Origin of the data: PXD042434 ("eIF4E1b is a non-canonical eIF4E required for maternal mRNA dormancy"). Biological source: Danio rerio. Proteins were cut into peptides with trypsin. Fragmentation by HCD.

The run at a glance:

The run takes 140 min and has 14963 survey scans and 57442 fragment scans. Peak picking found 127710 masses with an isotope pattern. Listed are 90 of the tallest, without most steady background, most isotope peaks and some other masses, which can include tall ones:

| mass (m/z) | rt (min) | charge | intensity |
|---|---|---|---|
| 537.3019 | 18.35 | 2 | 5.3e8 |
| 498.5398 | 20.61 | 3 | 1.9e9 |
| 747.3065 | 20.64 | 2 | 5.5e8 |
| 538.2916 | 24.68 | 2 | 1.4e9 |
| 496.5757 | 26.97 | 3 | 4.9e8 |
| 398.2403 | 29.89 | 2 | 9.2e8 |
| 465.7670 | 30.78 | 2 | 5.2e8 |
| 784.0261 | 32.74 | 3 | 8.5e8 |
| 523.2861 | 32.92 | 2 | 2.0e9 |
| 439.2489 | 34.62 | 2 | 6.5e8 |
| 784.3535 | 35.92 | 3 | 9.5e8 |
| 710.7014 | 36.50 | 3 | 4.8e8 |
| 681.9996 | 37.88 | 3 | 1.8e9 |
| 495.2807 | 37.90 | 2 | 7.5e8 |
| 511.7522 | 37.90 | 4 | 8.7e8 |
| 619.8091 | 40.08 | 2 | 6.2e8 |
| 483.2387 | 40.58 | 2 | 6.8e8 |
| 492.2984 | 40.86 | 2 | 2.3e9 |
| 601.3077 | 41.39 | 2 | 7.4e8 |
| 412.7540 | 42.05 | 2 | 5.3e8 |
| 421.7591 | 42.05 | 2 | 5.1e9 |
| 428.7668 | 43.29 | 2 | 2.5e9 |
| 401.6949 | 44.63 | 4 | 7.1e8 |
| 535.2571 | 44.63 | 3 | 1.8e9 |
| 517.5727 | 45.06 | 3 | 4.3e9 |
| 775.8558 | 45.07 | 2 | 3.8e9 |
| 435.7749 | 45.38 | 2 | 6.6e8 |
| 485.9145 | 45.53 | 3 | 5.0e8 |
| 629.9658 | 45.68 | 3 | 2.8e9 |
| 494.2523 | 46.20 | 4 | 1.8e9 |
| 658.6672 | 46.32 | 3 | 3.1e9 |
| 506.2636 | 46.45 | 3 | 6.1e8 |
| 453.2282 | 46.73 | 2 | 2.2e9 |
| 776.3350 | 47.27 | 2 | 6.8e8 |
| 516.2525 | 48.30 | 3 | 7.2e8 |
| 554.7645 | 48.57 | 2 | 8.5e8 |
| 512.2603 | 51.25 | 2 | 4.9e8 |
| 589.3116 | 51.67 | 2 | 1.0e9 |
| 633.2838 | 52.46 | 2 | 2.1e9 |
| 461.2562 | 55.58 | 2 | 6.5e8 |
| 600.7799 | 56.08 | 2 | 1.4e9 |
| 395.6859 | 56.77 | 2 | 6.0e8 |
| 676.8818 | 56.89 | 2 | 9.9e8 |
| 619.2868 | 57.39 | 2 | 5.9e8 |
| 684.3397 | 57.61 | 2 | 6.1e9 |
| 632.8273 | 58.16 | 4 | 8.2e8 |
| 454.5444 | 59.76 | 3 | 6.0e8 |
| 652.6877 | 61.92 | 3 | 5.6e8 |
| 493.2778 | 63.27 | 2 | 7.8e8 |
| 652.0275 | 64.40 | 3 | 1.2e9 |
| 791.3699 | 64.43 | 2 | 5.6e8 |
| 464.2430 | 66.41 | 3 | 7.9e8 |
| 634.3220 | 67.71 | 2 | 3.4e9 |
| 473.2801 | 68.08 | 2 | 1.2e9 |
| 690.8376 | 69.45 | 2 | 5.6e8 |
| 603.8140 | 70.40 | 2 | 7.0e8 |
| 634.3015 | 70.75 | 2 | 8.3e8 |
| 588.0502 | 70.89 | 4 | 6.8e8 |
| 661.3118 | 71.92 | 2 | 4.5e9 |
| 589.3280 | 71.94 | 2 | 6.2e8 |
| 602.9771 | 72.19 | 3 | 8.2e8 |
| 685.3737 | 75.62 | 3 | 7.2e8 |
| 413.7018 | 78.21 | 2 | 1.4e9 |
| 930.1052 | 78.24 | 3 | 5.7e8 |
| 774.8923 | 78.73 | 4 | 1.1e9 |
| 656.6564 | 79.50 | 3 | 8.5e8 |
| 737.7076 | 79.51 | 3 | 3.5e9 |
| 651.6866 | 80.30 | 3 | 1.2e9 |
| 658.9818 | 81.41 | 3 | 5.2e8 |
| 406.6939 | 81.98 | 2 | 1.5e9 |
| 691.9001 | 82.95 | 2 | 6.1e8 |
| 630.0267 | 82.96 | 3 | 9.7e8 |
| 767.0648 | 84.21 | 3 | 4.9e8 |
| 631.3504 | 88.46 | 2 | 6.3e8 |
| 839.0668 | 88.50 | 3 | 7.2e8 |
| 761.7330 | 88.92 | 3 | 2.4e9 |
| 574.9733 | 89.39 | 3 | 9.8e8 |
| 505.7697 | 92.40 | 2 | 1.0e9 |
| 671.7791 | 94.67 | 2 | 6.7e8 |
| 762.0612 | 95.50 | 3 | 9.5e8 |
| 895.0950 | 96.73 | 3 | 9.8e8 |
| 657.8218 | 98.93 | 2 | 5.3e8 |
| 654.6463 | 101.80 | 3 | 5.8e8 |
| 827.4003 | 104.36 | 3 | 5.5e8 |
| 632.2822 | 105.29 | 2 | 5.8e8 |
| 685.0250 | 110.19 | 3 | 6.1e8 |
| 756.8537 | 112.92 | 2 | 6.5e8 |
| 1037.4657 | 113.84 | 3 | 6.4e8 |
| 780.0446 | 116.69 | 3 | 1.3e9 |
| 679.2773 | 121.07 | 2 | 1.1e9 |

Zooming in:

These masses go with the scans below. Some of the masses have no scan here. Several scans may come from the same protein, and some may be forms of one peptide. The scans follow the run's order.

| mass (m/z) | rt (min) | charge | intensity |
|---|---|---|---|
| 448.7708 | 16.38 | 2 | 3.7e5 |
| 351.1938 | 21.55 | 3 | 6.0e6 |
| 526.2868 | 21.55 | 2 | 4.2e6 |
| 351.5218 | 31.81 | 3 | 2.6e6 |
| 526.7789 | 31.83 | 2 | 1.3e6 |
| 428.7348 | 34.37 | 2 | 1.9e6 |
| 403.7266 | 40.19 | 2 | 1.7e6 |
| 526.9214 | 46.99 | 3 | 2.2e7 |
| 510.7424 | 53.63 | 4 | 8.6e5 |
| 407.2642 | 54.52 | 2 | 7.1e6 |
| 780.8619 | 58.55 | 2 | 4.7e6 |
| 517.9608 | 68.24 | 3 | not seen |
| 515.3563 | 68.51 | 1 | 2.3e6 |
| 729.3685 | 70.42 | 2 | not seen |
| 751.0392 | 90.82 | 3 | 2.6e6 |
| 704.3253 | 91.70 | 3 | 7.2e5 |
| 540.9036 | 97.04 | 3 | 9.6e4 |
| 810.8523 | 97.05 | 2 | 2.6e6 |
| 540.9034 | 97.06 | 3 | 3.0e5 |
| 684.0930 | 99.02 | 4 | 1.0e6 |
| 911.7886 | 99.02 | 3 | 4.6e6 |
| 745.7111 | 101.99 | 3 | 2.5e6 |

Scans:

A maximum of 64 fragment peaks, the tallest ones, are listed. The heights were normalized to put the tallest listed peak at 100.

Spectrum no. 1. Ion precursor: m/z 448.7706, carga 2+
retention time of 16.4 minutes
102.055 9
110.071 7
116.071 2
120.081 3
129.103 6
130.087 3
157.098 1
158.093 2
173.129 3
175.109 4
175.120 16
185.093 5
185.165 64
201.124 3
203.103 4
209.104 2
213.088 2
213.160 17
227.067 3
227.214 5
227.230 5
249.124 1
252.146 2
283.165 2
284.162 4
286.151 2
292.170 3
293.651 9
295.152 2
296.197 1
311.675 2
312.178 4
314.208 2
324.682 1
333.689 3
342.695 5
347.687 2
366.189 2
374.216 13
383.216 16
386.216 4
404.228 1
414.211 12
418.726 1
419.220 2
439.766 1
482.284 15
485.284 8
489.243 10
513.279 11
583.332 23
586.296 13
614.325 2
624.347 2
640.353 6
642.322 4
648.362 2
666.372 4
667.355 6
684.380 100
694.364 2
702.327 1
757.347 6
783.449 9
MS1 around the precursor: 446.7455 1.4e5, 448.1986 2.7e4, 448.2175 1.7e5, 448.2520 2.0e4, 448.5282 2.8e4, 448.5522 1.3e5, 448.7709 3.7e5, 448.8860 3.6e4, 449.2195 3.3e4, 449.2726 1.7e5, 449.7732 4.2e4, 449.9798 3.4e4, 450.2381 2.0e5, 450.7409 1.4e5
Ranked matches:
- LVTTVAHR (99%)
Protein: Trifunctional enzyme subunit beta, mitochondrial (hadhb, Q7ZTH6)
Fragment ions: immonium H at 110.071, y1-NH3 at 158.093, internal-VT-CO at 173.129, internal-TT-CO at 175.109, y1 at 175.120, internal-TT-H2O at 185.093, a2 at 185.165, internal-VT at 201.124, internal-TT at 203.103, internal-AH at 209.104, b2 at 213.160, y5-H2O^2 at 283.165, y5^2 at 292.170, y2-NH3 at 295.152, b3-H2O at 296.197, y2 at 312.178, b3 at 314.208, y6-H2O^2 at 333.689, y6^2 at 342.695, y3-NH3 at 366.189, y3 at 383.216, precursor-H2O^2 at 439.766, y4 at 482.284, y5 at 583.332, y6-H2O at 666.372, y6-NH3 at 667.355, y6 at 684.380, y7 at 783.449
Further peaks fit a co-eluting peptide: REGAVEDPDAQR/3 at m/z 448.22, with b2 at 286.151, y3 at 374.216, b4 at 414.211, y4 at 489.243, b5 at 513.279, y5 at 586.296, b6 at 642.322, b7 at 757.347

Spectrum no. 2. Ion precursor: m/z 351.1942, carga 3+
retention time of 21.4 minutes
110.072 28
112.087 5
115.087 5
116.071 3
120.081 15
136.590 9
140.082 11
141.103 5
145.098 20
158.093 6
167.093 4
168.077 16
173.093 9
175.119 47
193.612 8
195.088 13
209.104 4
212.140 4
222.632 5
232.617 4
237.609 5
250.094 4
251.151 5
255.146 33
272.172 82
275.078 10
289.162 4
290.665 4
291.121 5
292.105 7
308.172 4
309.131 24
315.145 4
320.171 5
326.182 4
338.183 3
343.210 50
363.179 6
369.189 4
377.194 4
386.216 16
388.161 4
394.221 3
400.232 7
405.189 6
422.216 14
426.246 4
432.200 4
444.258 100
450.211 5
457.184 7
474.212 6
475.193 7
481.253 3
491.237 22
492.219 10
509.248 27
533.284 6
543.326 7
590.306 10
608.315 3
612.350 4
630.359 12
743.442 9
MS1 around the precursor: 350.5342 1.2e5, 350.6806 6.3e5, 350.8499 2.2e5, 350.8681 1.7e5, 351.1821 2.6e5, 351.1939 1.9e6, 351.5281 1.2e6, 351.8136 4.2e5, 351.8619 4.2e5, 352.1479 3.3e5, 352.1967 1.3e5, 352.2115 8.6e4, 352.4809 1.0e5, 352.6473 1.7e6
Ranked matches:
- NGHLSVTAPR (99%)
Protein: Unconventional myosin-Ic (myo1cb, A0A286Y9H2)
Fragment ions: immonium H at 110.072, immonium R-NH3 at 112.087, y2^2 at 136.590, internal-TA-CO at 145.098, y1-NH3 at 158.093, internal-GH-CO at 167.093, internal-TA at 173.093, y1 at 175.119, internal-GH at 195.088, y4^2 at 222.632, internal-HL at 251.151, y2-NH3 at 255.146, y2 at 272.172, b3-H2O at 291.121, b3-NH3 at 292.105, internal-GHL at 308.172, b3 at 309.131, internal-HLS-H2O at 320.171, y3-NH3 at 326.182, internal-HLS at 338.183, y3 at 343.210, a4 at 394.221, b4-NH3 at 405.189, b4 at 422.216, y4-H2O at 426.246, y4 at 444.258, a5 at 481.253, b5-H2O at 491.237, b5-NH3 at 492.219, b5 at 509.248, y5 at 543.326, b6-H2O at 590.306, b6 at 608.315, y6-H2O at 612.350, y6 at 630.359, y7 at 743.442

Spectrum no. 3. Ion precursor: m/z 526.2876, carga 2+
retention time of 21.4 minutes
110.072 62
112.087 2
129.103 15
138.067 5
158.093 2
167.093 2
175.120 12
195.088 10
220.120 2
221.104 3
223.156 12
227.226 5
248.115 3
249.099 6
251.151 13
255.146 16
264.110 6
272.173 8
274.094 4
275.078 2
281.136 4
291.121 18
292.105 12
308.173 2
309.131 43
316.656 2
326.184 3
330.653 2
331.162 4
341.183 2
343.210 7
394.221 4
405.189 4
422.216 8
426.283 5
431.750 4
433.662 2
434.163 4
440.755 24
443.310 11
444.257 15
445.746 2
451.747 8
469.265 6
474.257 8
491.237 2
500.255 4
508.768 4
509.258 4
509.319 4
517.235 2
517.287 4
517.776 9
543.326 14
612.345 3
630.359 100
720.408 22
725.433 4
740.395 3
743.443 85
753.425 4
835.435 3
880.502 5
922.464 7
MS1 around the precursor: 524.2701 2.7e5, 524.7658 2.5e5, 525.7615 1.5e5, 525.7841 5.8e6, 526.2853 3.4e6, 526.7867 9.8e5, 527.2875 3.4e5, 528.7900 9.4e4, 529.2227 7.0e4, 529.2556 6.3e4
The same neutral mass as scan 2, in a different charge state and at about the same time. The peaks in common include scan 2's b4, y1, y2, y3, y4, y5, y6 and y7.
Ranked matches:
- NGHLSVTAPR (99%)
Protein: Unconventional myosin-Ic (myo1cb, A0A286Y9H2)
Fragment ions: immonium H at 110.072, immonium R-NH3 at 112.087, y1-NH3 at 158.093, internal-GH-CO at 167.093, y1 at 175.120, internal-GH at 195.088, internal-HL-CO at 223.156, internal-HL at 251.151, y2-NH3 at 255.146, y2 at 272.173, a3 at 281.136, b3-H2O at 291.121, b3-NH3 at 292.105, internal-GHL at 308.173, b3 at 309.131, y3-NH3 at 326.184, y3 at 343.210, a4 at 394.221, b4-NH3 at 405.189, b4 at 422.216, y8-H2O^2 at 431.750, y8^2 at 440.755, y4 at 444.257, y9^2 at 469.265, b5-H2O at 491.237, precursor-H2O^2 at 517.287, precursor-NH3^2 at 517.776, y5 at 543.326, y6-H2O at 612.345, y6 at 630.359, y7-H2O at 725.433, y7 at 743.443, y8 at 880.502
Further peaks fit a co-eluting peptide: KSDPVVSYR/2 at m/z 525.78, with b3 at 331.162, y6 at 720.408, y7 at 835.435, y8 at 922.464

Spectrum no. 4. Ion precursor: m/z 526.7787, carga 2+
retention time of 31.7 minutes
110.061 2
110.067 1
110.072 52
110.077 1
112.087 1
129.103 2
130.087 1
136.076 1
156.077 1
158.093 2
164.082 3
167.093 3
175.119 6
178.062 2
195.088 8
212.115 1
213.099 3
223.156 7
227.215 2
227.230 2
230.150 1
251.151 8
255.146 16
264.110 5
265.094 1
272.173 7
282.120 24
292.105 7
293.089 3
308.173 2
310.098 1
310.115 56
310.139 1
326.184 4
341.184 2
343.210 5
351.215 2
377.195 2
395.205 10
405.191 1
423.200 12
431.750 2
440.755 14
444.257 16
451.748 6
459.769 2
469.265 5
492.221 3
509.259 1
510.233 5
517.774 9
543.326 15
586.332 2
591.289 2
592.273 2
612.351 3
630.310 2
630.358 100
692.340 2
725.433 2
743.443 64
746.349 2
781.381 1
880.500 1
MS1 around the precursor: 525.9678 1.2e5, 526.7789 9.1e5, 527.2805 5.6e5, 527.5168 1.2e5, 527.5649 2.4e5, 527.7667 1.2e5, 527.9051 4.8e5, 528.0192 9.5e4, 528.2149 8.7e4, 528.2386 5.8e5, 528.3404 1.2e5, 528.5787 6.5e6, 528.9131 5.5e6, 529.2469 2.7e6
Against scan 2, this peptide measures about 0.98 Da heavier. The peaks in common include that scan's y1, y2, y3, y4, y5, y6 and y7. Moved by the same mass: that scan's b3 to 310.115, b4 to 423.200, b5 to 510.233.
Ranked matches:
- N(deam)GHLSVTAPR (99%)
Protein: Unconventional myosin-Ic (myo1cb, A0A286Y9H2)
Fragment ions: immonium H at 110.072, immonium R-NH3 at 112.087, y1-NH3 at 158.093, internal-GH-CO at 167.093, y1 at 175.119, internal-GH at 195.088, internal-HL-CO at 223.156, internal-HL at 251.151, y2-NH3 at 255.146, y2 at 272.173, a3 at 282.120, b3-H2O at 292.105, b3-NH3 at 293.089, internal-GHL at 308.173, b3 at 310.115, y3-NH3 at 326.184, y3 at 343.210, a4 at 395.205, b4-H2O at 405.191, b4 at 423.200, y8-H2O^2 at 431.750, y8^2 at 440.755, y4 at 444.257, y9^2 at 469.265, b5-H2O at 492.221, b5 at 510.233, precursor-H2O^2 at 517.774, y5 at 543.326, b6-H2O at 591.289, b6-NH3 at 592.273, y6-H2O at 612.351, y6 at 630.358, b7-H2O at 692.340, y7-H2O at 725.433, y7 at 743.443, b8 at 781.381, y8 at 880.500

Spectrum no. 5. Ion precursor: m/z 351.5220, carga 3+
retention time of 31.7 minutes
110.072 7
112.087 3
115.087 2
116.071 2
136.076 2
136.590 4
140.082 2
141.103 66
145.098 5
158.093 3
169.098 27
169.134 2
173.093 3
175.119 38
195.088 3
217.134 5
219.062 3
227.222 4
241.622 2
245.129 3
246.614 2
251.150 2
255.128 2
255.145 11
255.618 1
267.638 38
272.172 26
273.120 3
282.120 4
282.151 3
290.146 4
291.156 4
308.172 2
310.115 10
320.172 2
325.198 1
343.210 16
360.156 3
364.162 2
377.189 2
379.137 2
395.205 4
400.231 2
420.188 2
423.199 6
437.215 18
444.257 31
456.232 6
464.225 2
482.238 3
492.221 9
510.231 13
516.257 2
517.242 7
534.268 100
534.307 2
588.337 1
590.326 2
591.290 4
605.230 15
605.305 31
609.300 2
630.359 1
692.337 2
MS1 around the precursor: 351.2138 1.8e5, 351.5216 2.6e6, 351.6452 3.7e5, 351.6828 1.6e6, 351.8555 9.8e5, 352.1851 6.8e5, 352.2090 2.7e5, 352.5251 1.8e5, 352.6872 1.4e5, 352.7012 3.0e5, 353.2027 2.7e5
Same neutral mass as scan 4, in a different charge state and at about the same time. Shared peaks include that scan's b3, b4, b5, y1, y2, y3, y4 and y6.
Ranked matches:
- N(deam)GHLSVTAPR (98%)
Protein: Unconventional myosin-Ic (myo1cb, A0A286Y9H2)
Fragment ions: immonium H at 110.072, immonium R-NH3 at 112.087, y2^2 at 136.590, y1-NH3 at 158.093, y1 at 175.119, b5-H2O^2 at 246.614, y2-NH3 at 255.145, b5^2 at 255.618, y2 at 272.172, a3 at 282.120, internal-GHL at 308.172, b3 at 310.115, y3-H2O at 325.198, y3 at 343.210, a4 at 395.205, b4 at 423.199, y4 at 444.257, a5 at 482.238, b5-H2O at 492.221, b5 at 510.231, b6-H2O at 591.290, b6 at 609.300, y6 at 630.359, b7-H2O at 692.337

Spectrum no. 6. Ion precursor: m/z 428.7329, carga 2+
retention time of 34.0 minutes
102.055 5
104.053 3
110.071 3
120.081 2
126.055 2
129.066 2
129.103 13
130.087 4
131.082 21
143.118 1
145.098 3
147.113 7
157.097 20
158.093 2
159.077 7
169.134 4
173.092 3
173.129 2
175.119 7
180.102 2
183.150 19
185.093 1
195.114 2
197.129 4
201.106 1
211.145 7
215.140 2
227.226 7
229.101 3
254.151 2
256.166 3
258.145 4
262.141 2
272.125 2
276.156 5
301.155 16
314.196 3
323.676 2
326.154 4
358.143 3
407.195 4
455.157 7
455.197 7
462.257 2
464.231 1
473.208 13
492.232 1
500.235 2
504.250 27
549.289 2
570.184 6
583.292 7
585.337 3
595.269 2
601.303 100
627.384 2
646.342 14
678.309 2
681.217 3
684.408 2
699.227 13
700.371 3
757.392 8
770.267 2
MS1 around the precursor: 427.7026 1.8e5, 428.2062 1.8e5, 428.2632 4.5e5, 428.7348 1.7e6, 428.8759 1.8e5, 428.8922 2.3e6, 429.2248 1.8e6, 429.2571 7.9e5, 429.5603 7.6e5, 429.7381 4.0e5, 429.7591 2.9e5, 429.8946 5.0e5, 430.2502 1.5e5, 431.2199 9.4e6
Ranked matches:
- VGVPPMEK (99%)
Protein: Trifunctional enzyme subunit beta, mitochondrial (hadhb, Q7ZTH6)
Fragment ions: immonium E at 102.055, immonium M at 104.053, a2 at 129.103, y1-NH3 at 130.087, y1 at 147.113, b2 at 157.097, internal-VP-CO at 169.134, internal-PP at 195.114, internal-VP at 197.129, internal-PM-CO at 201.106, internal-PM at 229.101, internal-GVP at 254.151, b3 at 256.166, y2-H2O at 258.145, y2 at 276.156, y5^2 at 301.155, internal-PPM at 326.154, internal-PME at 358.143, y3 at 407.195, internal-PPME at 455.197, y4 at 504.250, y5-H2O at 583.292, y5 at 601.303, y6 at 700.371, y7 at 757.392

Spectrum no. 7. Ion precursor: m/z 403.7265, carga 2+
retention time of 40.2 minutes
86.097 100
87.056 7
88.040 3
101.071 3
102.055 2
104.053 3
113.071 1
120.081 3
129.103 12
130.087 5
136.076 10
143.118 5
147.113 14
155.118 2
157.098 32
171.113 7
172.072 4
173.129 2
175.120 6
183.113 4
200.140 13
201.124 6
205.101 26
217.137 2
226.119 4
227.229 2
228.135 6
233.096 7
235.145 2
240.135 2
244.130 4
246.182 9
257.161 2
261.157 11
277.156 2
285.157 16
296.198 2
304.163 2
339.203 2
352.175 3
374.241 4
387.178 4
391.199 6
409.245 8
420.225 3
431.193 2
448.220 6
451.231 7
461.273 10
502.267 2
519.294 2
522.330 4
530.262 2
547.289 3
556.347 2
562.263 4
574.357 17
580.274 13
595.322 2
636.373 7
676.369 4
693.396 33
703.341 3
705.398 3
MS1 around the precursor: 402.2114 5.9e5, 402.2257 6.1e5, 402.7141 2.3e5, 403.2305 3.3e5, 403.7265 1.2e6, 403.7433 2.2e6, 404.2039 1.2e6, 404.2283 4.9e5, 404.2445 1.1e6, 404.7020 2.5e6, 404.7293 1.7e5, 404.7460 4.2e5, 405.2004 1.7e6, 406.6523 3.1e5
Ranked matches:
- TMLSLNK (99%)
Protein: Trifunctional enzyme subunit beta, mitochondrial (hadhb, Q7ZTH6)
Fragment ions: immonium L/I at 86.097, immonium N at 87.056, immonium M at 104.053, y1-H2O at 129.103, y1-NH3 at 130.087, y1 at 147.113, internal-LS-CO at 173.129, internal-LS-H2O at 183.113, internal-LN-CO at 200.140, internal-LS at 201.124, a2 at 205.101, internal-LN at 228.135, b2 at 233.096, y2-NH3 at 244.130, y2 at 261.157, y3 at 374.241, y4 at 461.273, y5-H2O at 556.347, y5 at 574.357, y6 at 705.398
Further peaks fit a co-eluting peptide: LGNLYVK/2 at m/z 403.74, with b2 at 171.113, y2 at 246.182, b3 at 285.157, y3 at 409.245, y4 at 522.330, y5 at 636.373, y6 at 693.396

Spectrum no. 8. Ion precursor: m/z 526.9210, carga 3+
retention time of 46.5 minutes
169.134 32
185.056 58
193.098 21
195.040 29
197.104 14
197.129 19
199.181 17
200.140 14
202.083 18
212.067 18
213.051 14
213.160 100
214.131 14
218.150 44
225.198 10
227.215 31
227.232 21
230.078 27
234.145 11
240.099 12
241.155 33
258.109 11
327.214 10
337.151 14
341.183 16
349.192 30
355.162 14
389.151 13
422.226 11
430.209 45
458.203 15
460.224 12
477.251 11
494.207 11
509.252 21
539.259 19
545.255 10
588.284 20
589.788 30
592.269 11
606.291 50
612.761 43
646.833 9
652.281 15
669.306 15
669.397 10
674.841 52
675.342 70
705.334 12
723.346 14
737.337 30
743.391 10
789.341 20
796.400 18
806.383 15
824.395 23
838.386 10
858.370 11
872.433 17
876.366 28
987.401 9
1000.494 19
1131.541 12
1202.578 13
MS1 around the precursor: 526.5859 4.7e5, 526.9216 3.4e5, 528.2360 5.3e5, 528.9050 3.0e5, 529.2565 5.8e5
Ranked matches:
- DNGIRPSTMEQMAK as its M+1 isotope (99%)
Protein: Trifunctional enzyme subunit beta, mitochondrial (hadhb, Q7ZTH6)
Fragment ions: y2-H2O at 200.140, a2 at 202.083, b2-H2O at 212.067, b2-NH3 at 213.051, y2 at 218.150, b2 at 230.078, internal-GIR at 327.214, y3 at 349.192, internal-MEQ at 389.151, y4-NH3 at 460.224, y4 at 477.251, b5-NH3 at 539.259, y5-H2O at 588.284, y10^2 at 589.788, y5 at 606.291, y12^2 at 674.841, y12^2 13C at 675.342, b7-NH3 at 723.346, y6 at 737.337, b8-NH3 at 824.395, y7 at 838.386

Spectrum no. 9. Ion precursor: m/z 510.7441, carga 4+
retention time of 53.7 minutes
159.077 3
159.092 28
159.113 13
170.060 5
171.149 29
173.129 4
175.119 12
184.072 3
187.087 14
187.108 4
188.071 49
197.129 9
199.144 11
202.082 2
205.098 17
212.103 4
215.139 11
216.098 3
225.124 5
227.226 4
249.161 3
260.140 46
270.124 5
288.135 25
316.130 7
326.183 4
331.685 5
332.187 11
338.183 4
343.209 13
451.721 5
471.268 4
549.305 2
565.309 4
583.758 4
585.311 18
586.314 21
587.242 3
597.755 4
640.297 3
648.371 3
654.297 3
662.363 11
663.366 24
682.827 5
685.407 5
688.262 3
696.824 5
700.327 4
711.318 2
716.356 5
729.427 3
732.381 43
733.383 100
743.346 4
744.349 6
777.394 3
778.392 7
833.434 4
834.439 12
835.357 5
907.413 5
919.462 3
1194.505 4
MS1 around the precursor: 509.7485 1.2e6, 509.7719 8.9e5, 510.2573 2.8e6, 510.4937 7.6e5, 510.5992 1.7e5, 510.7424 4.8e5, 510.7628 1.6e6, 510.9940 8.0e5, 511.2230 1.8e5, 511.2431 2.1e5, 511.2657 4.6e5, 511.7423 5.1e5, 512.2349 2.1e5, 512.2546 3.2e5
Ranked matches: unidentified

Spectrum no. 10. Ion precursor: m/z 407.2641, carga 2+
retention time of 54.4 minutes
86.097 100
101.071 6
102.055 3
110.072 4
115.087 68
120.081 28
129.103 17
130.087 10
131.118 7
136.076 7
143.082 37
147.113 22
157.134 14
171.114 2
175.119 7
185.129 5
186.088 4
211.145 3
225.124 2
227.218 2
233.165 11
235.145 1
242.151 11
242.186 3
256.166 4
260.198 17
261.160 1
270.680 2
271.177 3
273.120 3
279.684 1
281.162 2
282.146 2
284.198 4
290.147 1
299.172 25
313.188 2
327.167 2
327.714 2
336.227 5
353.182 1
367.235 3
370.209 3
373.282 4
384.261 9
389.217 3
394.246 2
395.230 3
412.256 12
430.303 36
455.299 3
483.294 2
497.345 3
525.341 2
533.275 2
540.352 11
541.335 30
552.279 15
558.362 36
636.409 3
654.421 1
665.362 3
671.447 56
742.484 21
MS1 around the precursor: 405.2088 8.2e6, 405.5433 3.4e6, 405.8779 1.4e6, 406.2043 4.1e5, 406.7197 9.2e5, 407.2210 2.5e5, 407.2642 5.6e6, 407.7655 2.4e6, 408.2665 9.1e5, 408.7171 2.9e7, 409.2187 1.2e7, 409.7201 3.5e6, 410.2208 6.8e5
Ranked matches:
- AALQGLLK (99%)
Protein: Trifunctional enzyme subunit beta, mitochondrial (hadhb, Q7ZTH6)
Fragment ions: immonium L/I at 86.097, immonium Q at 101.071, a2 at 115.087, y1-H2O at 129.103, y1-NH3 at 130.087, b2 at 143.082, y1 at 147.113, internal-AL-CO at 157.134, internal-GL at 171.114, internal-AL at 185.129, internal-QG at 186.088, internal-LQ at 242.151, y2-H2O at 242.186, b3 at 256.166, y2 at 260.198, y5^2 at 279.684, internal-GLL at 284.198, internal-LQG at 299.172, internal-ALQ at 313.188, y6-NH3^2 at 327.714, y6^2 at 336.227, internal-ALQG at 370.209, y3 at 373.282, internal-LQGL at 412.256, y4 at 430.303, y5-NH3 at 541.335, y5 at 558.362, y6-NH3 at 654.421, y6 at 671.447, y7 at 742.484

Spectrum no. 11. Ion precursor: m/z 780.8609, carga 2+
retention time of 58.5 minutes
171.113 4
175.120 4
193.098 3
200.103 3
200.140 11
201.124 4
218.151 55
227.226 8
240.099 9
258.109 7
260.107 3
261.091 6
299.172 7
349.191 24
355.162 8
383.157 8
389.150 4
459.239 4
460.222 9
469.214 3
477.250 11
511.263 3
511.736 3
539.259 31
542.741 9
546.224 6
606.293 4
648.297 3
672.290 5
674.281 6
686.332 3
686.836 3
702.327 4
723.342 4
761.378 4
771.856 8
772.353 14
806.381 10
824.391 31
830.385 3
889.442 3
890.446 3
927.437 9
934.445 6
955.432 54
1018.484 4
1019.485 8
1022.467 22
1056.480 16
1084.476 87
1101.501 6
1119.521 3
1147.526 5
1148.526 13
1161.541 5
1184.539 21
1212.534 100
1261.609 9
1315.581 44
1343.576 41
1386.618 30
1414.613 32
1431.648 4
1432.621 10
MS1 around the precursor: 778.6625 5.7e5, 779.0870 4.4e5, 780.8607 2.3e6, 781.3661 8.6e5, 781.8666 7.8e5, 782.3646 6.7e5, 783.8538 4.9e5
Ranked matches:
- DN(-nh3)GIRPSTMEQMAK (70%)
Protein: Trifunctional enzyme subunit beta, mitochondrial (hadhb, Q7ZTH6), if the peptide is right
Fragment ions: internal-GI at 171.113, y2-H2O at 200.140, y2-NH3 at 201.124, y2 at 218.151, internal-EQ-H2O at 240.099, internal-EQ at 258.109, internal-QM at 260.107, internal-ME at 261.091, y3 at 349.191, a4 at 355.162, b4 at 383.157, internal-MEQ at 389.150, y4-H2O at 459.239, y4-NH3 at 460.222, b9-H2O^2 at 469.214, y4 at 477.250, a5 at 511.263, y9^2 at 511.736, b5 at 539.259, b10^2 at 542.741, internal-PSTME at 546.224, y5 at 606.293, b12^2 at 672.290, internal-PSTMEQ at 674.281, b7 at 723.342, precursor-H2O^2 at 771.856, precursor-NH3^2 at 772.353, b8-H2O at 806.381, b8 at 824.391, a9 at 927.437, b9 at 955.432, y9 at 1022.467, a10 at 1056.480, b10 at 1084.476, y10-NH3 at 1161.541, a11 at 1184.539, b11 at 1212.534, a12 at 1315.581, b12 at 1343.576, a13 at 1386.618, b13 at 1414.613

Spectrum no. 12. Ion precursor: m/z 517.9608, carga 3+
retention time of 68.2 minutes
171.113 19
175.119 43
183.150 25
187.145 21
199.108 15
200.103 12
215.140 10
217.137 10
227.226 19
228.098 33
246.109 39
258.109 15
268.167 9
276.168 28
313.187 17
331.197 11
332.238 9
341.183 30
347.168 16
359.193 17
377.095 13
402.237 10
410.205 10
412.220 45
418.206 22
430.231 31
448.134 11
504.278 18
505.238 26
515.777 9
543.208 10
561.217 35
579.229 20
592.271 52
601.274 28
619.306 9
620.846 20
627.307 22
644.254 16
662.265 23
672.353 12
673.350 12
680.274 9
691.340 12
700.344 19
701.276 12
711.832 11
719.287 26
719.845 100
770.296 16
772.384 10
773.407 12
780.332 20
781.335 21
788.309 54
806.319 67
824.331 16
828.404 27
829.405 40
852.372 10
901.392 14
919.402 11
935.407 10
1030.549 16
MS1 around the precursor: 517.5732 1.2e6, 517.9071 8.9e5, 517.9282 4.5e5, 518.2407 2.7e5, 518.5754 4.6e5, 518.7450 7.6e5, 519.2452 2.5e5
Ranked matches:
- TPIPLGSLAHQVYR (90%)
Protein: 3-hydroxyisobutyrate dehydrogenase (hibadha, Q6DC72)
Fragment ions: a2 at 171.113, y1 at 175.119, b2 at 199.108, y9^2 at 515.777, y11^2 at 620.846, y6 at 773.407, y9 at 1030.549

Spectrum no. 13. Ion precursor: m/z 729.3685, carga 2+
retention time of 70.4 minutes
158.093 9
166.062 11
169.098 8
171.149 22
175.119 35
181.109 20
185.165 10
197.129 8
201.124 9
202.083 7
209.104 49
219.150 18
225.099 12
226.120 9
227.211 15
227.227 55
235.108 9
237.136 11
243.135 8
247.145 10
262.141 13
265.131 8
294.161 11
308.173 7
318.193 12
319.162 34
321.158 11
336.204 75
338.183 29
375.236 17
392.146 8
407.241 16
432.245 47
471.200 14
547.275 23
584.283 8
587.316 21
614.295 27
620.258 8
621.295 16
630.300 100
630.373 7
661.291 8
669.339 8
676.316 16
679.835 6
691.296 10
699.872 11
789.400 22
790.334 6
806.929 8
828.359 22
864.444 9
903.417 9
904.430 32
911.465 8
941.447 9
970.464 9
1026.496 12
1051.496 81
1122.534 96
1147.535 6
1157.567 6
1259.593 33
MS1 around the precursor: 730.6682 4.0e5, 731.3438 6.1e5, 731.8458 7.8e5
Ranked matches:
- VVHAFDIEDLGDK (99%)
Protein: CDGSH iron sulfur domain 1 (cisd1, Q6PGY7)
Fragment ions: a2 at 171.149, internal-HA-CO at 181.109, internal-HA at 209.104, internal-VH at 237.136, internal-IE at 243.135, y2 at 262.141, internal-VHA at 308.173, b3-H2O at 318.193, y3 at 319.162, b3 at 336.204, b4 at 407.241, y4 at 432.245, internal-HAFD at 471.200, y5 at 547.275, y11-H2O^2 at 621.295, y11^2 at 630.300, b6 at 669.339, y6 at 676.316, y12^2 at 679.835, y7 at 789.400, y8 at 904.430, b8 at 911.465, b9 at 1026.496, y9 at 1051.496, y10 at 1122.534, y11 at 1259.593

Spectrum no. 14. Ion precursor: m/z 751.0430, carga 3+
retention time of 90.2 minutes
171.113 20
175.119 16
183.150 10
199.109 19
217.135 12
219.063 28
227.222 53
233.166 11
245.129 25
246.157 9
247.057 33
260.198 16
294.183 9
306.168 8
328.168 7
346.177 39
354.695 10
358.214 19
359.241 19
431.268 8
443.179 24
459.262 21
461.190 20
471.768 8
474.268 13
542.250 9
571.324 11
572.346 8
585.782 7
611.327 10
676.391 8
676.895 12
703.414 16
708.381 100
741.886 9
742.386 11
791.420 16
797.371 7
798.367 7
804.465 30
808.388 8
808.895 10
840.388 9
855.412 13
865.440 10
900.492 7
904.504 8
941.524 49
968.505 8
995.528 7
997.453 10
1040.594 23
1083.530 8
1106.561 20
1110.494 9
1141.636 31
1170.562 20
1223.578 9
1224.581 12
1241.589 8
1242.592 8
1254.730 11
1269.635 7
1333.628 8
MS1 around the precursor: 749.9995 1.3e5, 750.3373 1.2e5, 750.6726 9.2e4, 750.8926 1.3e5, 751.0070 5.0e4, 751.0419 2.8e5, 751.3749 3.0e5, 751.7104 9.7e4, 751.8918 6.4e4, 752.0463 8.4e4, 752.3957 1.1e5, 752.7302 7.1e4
Ranked matches:
- TPFLLSGTTYSDLM(ox)PHDLAR (99%)
Protein: Trifunctional enzyme subunit beta, mitochondrial (hadhb, Q7ZTH6)
Fragment ions: a2 at 171.113, y1 at 175.119, b2 at 199.109, y2 at 246.157, y5^2 at 306.168, b3-H2O at 328.168, b3 at 346.177, y6^2 at 354.695, internal-PFL at 358.214, y3 at 359.241, a4 at 431.268, b4 at 459.262, y4 at 474.268, b5 at 572.346, y10^2 at 585.782, y5 at 611.327, y6 at 708.381, y7-CH4SO at 791.420, y15-CH4SO^2 at 808.388, y15-CH4SO^2 13C at 808.895, y15^2 at 840.388, y7 at 855.412, b9-H2O at 900.492, y8-CH4SO at 904.504, y8 at 968.505, y9 at 1083.530, y10-CH4SO at 1106.561, y10 at 1170.562, y11 at 1333.628

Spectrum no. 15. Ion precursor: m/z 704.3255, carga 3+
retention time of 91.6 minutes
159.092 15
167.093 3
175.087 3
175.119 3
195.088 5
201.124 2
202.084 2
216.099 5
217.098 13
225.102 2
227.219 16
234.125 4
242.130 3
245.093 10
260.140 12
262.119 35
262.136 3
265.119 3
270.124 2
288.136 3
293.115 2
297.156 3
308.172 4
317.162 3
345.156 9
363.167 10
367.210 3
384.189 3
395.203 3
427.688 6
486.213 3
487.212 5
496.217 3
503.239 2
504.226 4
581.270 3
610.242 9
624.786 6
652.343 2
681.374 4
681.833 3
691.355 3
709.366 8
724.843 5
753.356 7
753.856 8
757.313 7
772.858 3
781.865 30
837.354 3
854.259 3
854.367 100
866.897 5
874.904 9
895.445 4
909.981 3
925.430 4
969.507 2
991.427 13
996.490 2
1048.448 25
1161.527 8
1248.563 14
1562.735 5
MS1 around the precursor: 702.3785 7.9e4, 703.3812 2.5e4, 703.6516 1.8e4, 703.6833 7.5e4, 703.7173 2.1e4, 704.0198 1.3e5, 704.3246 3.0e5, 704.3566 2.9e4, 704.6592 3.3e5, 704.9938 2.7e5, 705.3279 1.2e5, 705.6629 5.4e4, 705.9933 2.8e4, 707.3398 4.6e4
Ranked matches:
- FNTWGGSLSLGHPFGATGC[+45.9877]R (90%)
Protein: Trifunctional enzyme subunit beta, mitochondrial (hadhb, Q7ZTH6)
Fragment ions: immonium W at 159.092, internal-GH-CO at 167.093, y1 at 175.119, internal-GH at 195.088, internal-SL at 201.124, internal-GGS at 202.084, internal-NT at 216.099, a2 at 234.125, b2-NH3 at 245.093, internal-TW-CO at 260.140, b2 at 262.119, internal-TW-H2O at 270.124, internal-TW at 288.136, internal-LGH at 308.172, b3-H2O at 345.156, b3 at 363.167, internal-SLGH at 395.203, y8^2 at 427.688, y9-H2O^2 at 487.212, y9^2 at 496.217, y11^2 at 581.270, y6 at 610.242, y12^2 at 624.786, y14^2 at 724.843, y15^2 at 753.356, y15^2 13C at 753.856, y7 at 757.313, y16-H2O^2 at 772.858, y16^2 at 781.865, y8 at 854.367, y17^2 at 874.904, y18^2 at 925.430, y9 at 991.427, y10 at 1048.448, y11 at 1161.527, y12 at 1248.563, y16 at 1562.735

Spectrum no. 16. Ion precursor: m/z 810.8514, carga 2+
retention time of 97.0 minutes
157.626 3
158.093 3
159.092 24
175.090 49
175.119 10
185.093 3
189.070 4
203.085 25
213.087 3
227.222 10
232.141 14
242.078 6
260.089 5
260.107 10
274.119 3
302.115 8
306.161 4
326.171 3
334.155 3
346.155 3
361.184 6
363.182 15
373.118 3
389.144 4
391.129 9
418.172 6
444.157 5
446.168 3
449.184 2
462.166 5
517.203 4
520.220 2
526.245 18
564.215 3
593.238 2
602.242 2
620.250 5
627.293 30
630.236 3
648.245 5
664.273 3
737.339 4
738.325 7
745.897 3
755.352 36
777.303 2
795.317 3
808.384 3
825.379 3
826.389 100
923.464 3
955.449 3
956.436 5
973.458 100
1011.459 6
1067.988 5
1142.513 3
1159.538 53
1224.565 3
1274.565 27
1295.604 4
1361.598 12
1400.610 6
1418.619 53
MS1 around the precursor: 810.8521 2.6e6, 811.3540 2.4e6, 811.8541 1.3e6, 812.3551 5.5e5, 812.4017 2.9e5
Ranked matches:
- AMGSDWFAQTYMGR (99%)
Protein: Trifunctional enzyme subunit beta, mitochondrial (hadhb, Q7ZTH6)
Fragment ions: y1-NH3 at 158.093, immonium W at 159.092, a2 at 175.090, y1 at 175.119, internal-MG at 189.070, b2 at 203.085, y2 at 232.141, internal-GSD-H2O at 242.078, internal-GSD at 260.089, b3 at 260.107, internal-DW-CO at 274.119, internal-DW at 302.115, internal-WF-CO at 306.161, internal-WF at 334.155, y3-NH3 at 346.155, y3 at 363.182, internal-SDW at 389.144, internal-MGSD at 391.129, b5-H2O at 444.157, internal-GSDW at 446.168, internal-DWF at 449.184, b5 at 462.166, internal-DWFA at 520.220, y4 at 526.245, a6 at 620.250, y5 at 627.293, b6-H2O at 630.236, b6 at 648.245, y6-H2O at 737.339, y6-NH3 at 738.325, y6 at 755.352, b7-H2O at 777.303, b7 at 795.317, y7-H2O at 808.384, y7 at 826.389, y8-H2O at 955.449, y8-NH3 at 956.436, y8 at 973.458, y9-NH3 at 1142.513, y9 at 1159.538, y10 at 1274.565, y11 at 1361.598, y12-H2O at 1400.610, y12 at 1418.619

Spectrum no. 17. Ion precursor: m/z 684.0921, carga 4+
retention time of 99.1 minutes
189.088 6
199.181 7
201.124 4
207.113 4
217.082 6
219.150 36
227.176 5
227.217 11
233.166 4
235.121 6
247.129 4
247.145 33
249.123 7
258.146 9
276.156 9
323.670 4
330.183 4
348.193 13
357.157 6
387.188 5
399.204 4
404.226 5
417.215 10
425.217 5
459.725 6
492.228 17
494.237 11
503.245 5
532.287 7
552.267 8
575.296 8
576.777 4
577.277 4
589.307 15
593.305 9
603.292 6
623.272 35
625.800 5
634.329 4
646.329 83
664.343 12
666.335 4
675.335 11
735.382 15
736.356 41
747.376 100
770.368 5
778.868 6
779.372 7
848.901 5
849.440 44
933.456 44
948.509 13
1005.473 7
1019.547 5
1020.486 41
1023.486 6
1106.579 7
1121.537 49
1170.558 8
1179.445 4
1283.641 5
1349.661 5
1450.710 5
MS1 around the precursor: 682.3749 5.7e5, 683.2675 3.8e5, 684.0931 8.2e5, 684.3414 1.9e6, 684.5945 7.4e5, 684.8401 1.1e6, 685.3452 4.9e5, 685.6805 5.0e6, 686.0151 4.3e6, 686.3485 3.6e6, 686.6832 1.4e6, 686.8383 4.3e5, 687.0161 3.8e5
Ranked matches:
- PHGTVTAANSSFLTDGASAVLIMSEEK (99%)
Protein: Trifunctional enzyme subunit beta, mitochondrial (hadhb, Q7ZTH6)
Fragment ions: internal-TD-CO at 189.088, internal-LI-CO at 199.181, internal-TV at 201.124, internal-TD at 217.082, internal-LI at 227.176, b2 at 235.121, y2-H2O at 258.146, y2 at 276.156, b7-H2O^2 at 323.670, internal-SFL-H2O at 330.183, internal-SFL at 348.193, y3-H2O at 387.188, b9^2 at 425.217, b10-H2O^2 at 459.725, y4 at 492.228, b11-H2O^2 at 503.245, b6-H2O at 575.296, b12-H2O^2 at 576.777, b12-H2O^2 13C at 577.277, y11^2 at 589.307, b6 at 593.305, y5 at 623.272, b7-H2O at 646.329, b7 at 664.343, y13-H2O^2 at 666.335, y13^2 at 675.335, b8 at 735.382, y6 at 736.356, b16^2 at 778.868, b16^2 13C at 779.372, b18-H2O^2 at 848.901, y7 at 849.440, y8 at 948.509, b11-H2O at 1005.473, y9 at 1019.547, b11 at 1023.486, y10 at 1106.579, b12 at 1170.558, b13 at 1283.641, y13 at 1349.661, y14 at 1450.710

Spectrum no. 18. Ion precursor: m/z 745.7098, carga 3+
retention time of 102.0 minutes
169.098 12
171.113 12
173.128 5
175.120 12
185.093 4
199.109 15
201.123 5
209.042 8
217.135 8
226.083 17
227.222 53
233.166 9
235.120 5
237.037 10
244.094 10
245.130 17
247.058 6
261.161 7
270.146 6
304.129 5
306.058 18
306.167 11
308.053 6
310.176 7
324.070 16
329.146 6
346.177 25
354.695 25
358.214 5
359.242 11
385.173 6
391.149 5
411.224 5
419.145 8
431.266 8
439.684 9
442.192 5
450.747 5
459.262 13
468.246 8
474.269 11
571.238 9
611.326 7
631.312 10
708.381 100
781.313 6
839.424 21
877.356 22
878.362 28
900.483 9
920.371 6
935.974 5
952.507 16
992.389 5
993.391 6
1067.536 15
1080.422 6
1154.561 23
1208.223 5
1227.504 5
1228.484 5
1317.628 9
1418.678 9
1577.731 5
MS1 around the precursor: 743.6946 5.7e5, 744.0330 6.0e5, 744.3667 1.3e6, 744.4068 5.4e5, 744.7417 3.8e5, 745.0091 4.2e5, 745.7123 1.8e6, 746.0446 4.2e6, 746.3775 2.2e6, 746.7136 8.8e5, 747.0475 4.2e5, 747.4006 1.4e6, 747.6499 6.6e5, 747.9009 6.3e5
Relative to scan 14, the neutral mass is about 16.00 Da lighter. Shared peaks include that scan's b4, y1, y3, y4, y5, y5^2, y6 and y6^2. Moved by the same mass: that scan's y7 to 839.424, y8 to 952.507, y9 to 1067.536, y10 to 1154.561, y11 to 1317.628.
Ranked matches:
- TPFLLSGTTYSDLMPHDLAR (99%)
Protein: Trifunctional enzyme subunit beta, mitochondrial (hadhb, Q7ZTH6)
Fragment ions: a2 at 171.113, internal-LS-CO at 173.128, y1 at 175.120, b2 at 199.109, internal-LS at 201.123, internal-PF-CO at 217.135, internal-FL-CO at 233.166, internal-PH at 235.120, internal-PF at 245.130, internal-FL at 261.161, y5^2 at 306.167, b3 at 346.177, y6^2 at 354.695, internal-PFL at 358.214, y3 at 359.242, a4 at 431.266, b4 at 459.262, y8-NH3^2 at 468.246, y4 at 474.269, y5 at 611.326, y6 at 708.381, y7 at 839.424, b9-H2O at 900.483, y8 at 952.507, y9 at 1067.536, y10 at 1154.561, y11 at 1317.628, y12 at 1418.678

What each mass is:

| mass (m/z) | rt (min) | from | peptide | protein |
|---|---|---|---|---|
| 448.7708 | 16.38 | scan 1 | LVTTVAHR | hadhb |
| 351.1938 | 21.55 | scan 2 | NGHLSVTAPR | myo1cb |
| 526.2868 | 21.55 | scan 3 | NGHLSVTAPR | myo1cb |
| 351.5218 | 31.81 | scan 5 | N(deam)GHLSVTAPR | myo1cb |
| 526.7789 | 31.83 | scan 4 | N(deam)GHLSVTAPR | myo1cb |
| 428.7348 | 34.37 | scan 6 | VGVPPMEK | hadhb |
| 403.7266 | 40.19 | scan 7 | TMLSLNK | hadhb |
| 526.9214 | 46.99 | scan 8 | DNGIRPSTMEQMAK as its M+1 isotope | hadhb |
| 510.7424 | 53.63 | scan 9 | unknown | - |
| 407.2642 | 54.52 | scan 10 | AALQGLLK | hadhb |
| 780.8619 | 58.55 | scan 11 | DN(-nh3)GIRPSTMEQMAK (uncertain) | hadhb, if the peptide is right |
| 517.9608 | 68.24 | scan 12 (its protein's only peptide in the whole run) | TPIPLGSLAHQVYR | hibadha (rests on one peptide) |
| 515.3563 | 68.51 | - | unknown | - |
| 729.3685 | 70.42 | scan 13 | VVHAFDIEDLGDK | cisd1 |
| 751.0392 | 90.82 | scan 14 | TPFLLSGTTYSDLM(ox)PHDLAR | hadhb |
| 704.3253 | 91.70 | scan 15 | FNTWGGSLSLGHPFGATGC[+45.9877]R | hadhb |
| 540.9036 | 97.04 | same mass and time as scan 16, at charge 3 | AMGSDWFAQTYMGR | hadhb |
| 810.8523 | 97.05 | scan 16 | AMGSDWFAQTYMGR | hadhb |
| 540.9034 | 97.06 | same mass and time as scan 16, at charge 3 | AMGSDWFAQTYMGR | hadhb |
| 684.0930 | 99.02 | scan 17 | PHGTVTAANSSFLTDGASAVLIMSEEK | hadhb |
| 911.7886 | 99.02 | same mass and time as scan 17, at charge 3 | PHGTVTAANSSFLTDGASAVLIMSEEK | hadhb |
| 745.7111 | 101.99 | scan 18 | TPFLLSGTTYSDLMPHDLAR | hadhb |

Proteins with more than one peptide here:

- Scans 1, 6, 7, 8, 10, 14, 15, 16, 17 and 18: 9 peptides of Trifunctional enzyme subunit beta, mitochondrial (hadhb, Q7ZTH6). These scans cover residues 59-86, 179-185, 275-288, 296-322, 389-402 and 406-441 of its 471 residues. Scan 11 may belong here too.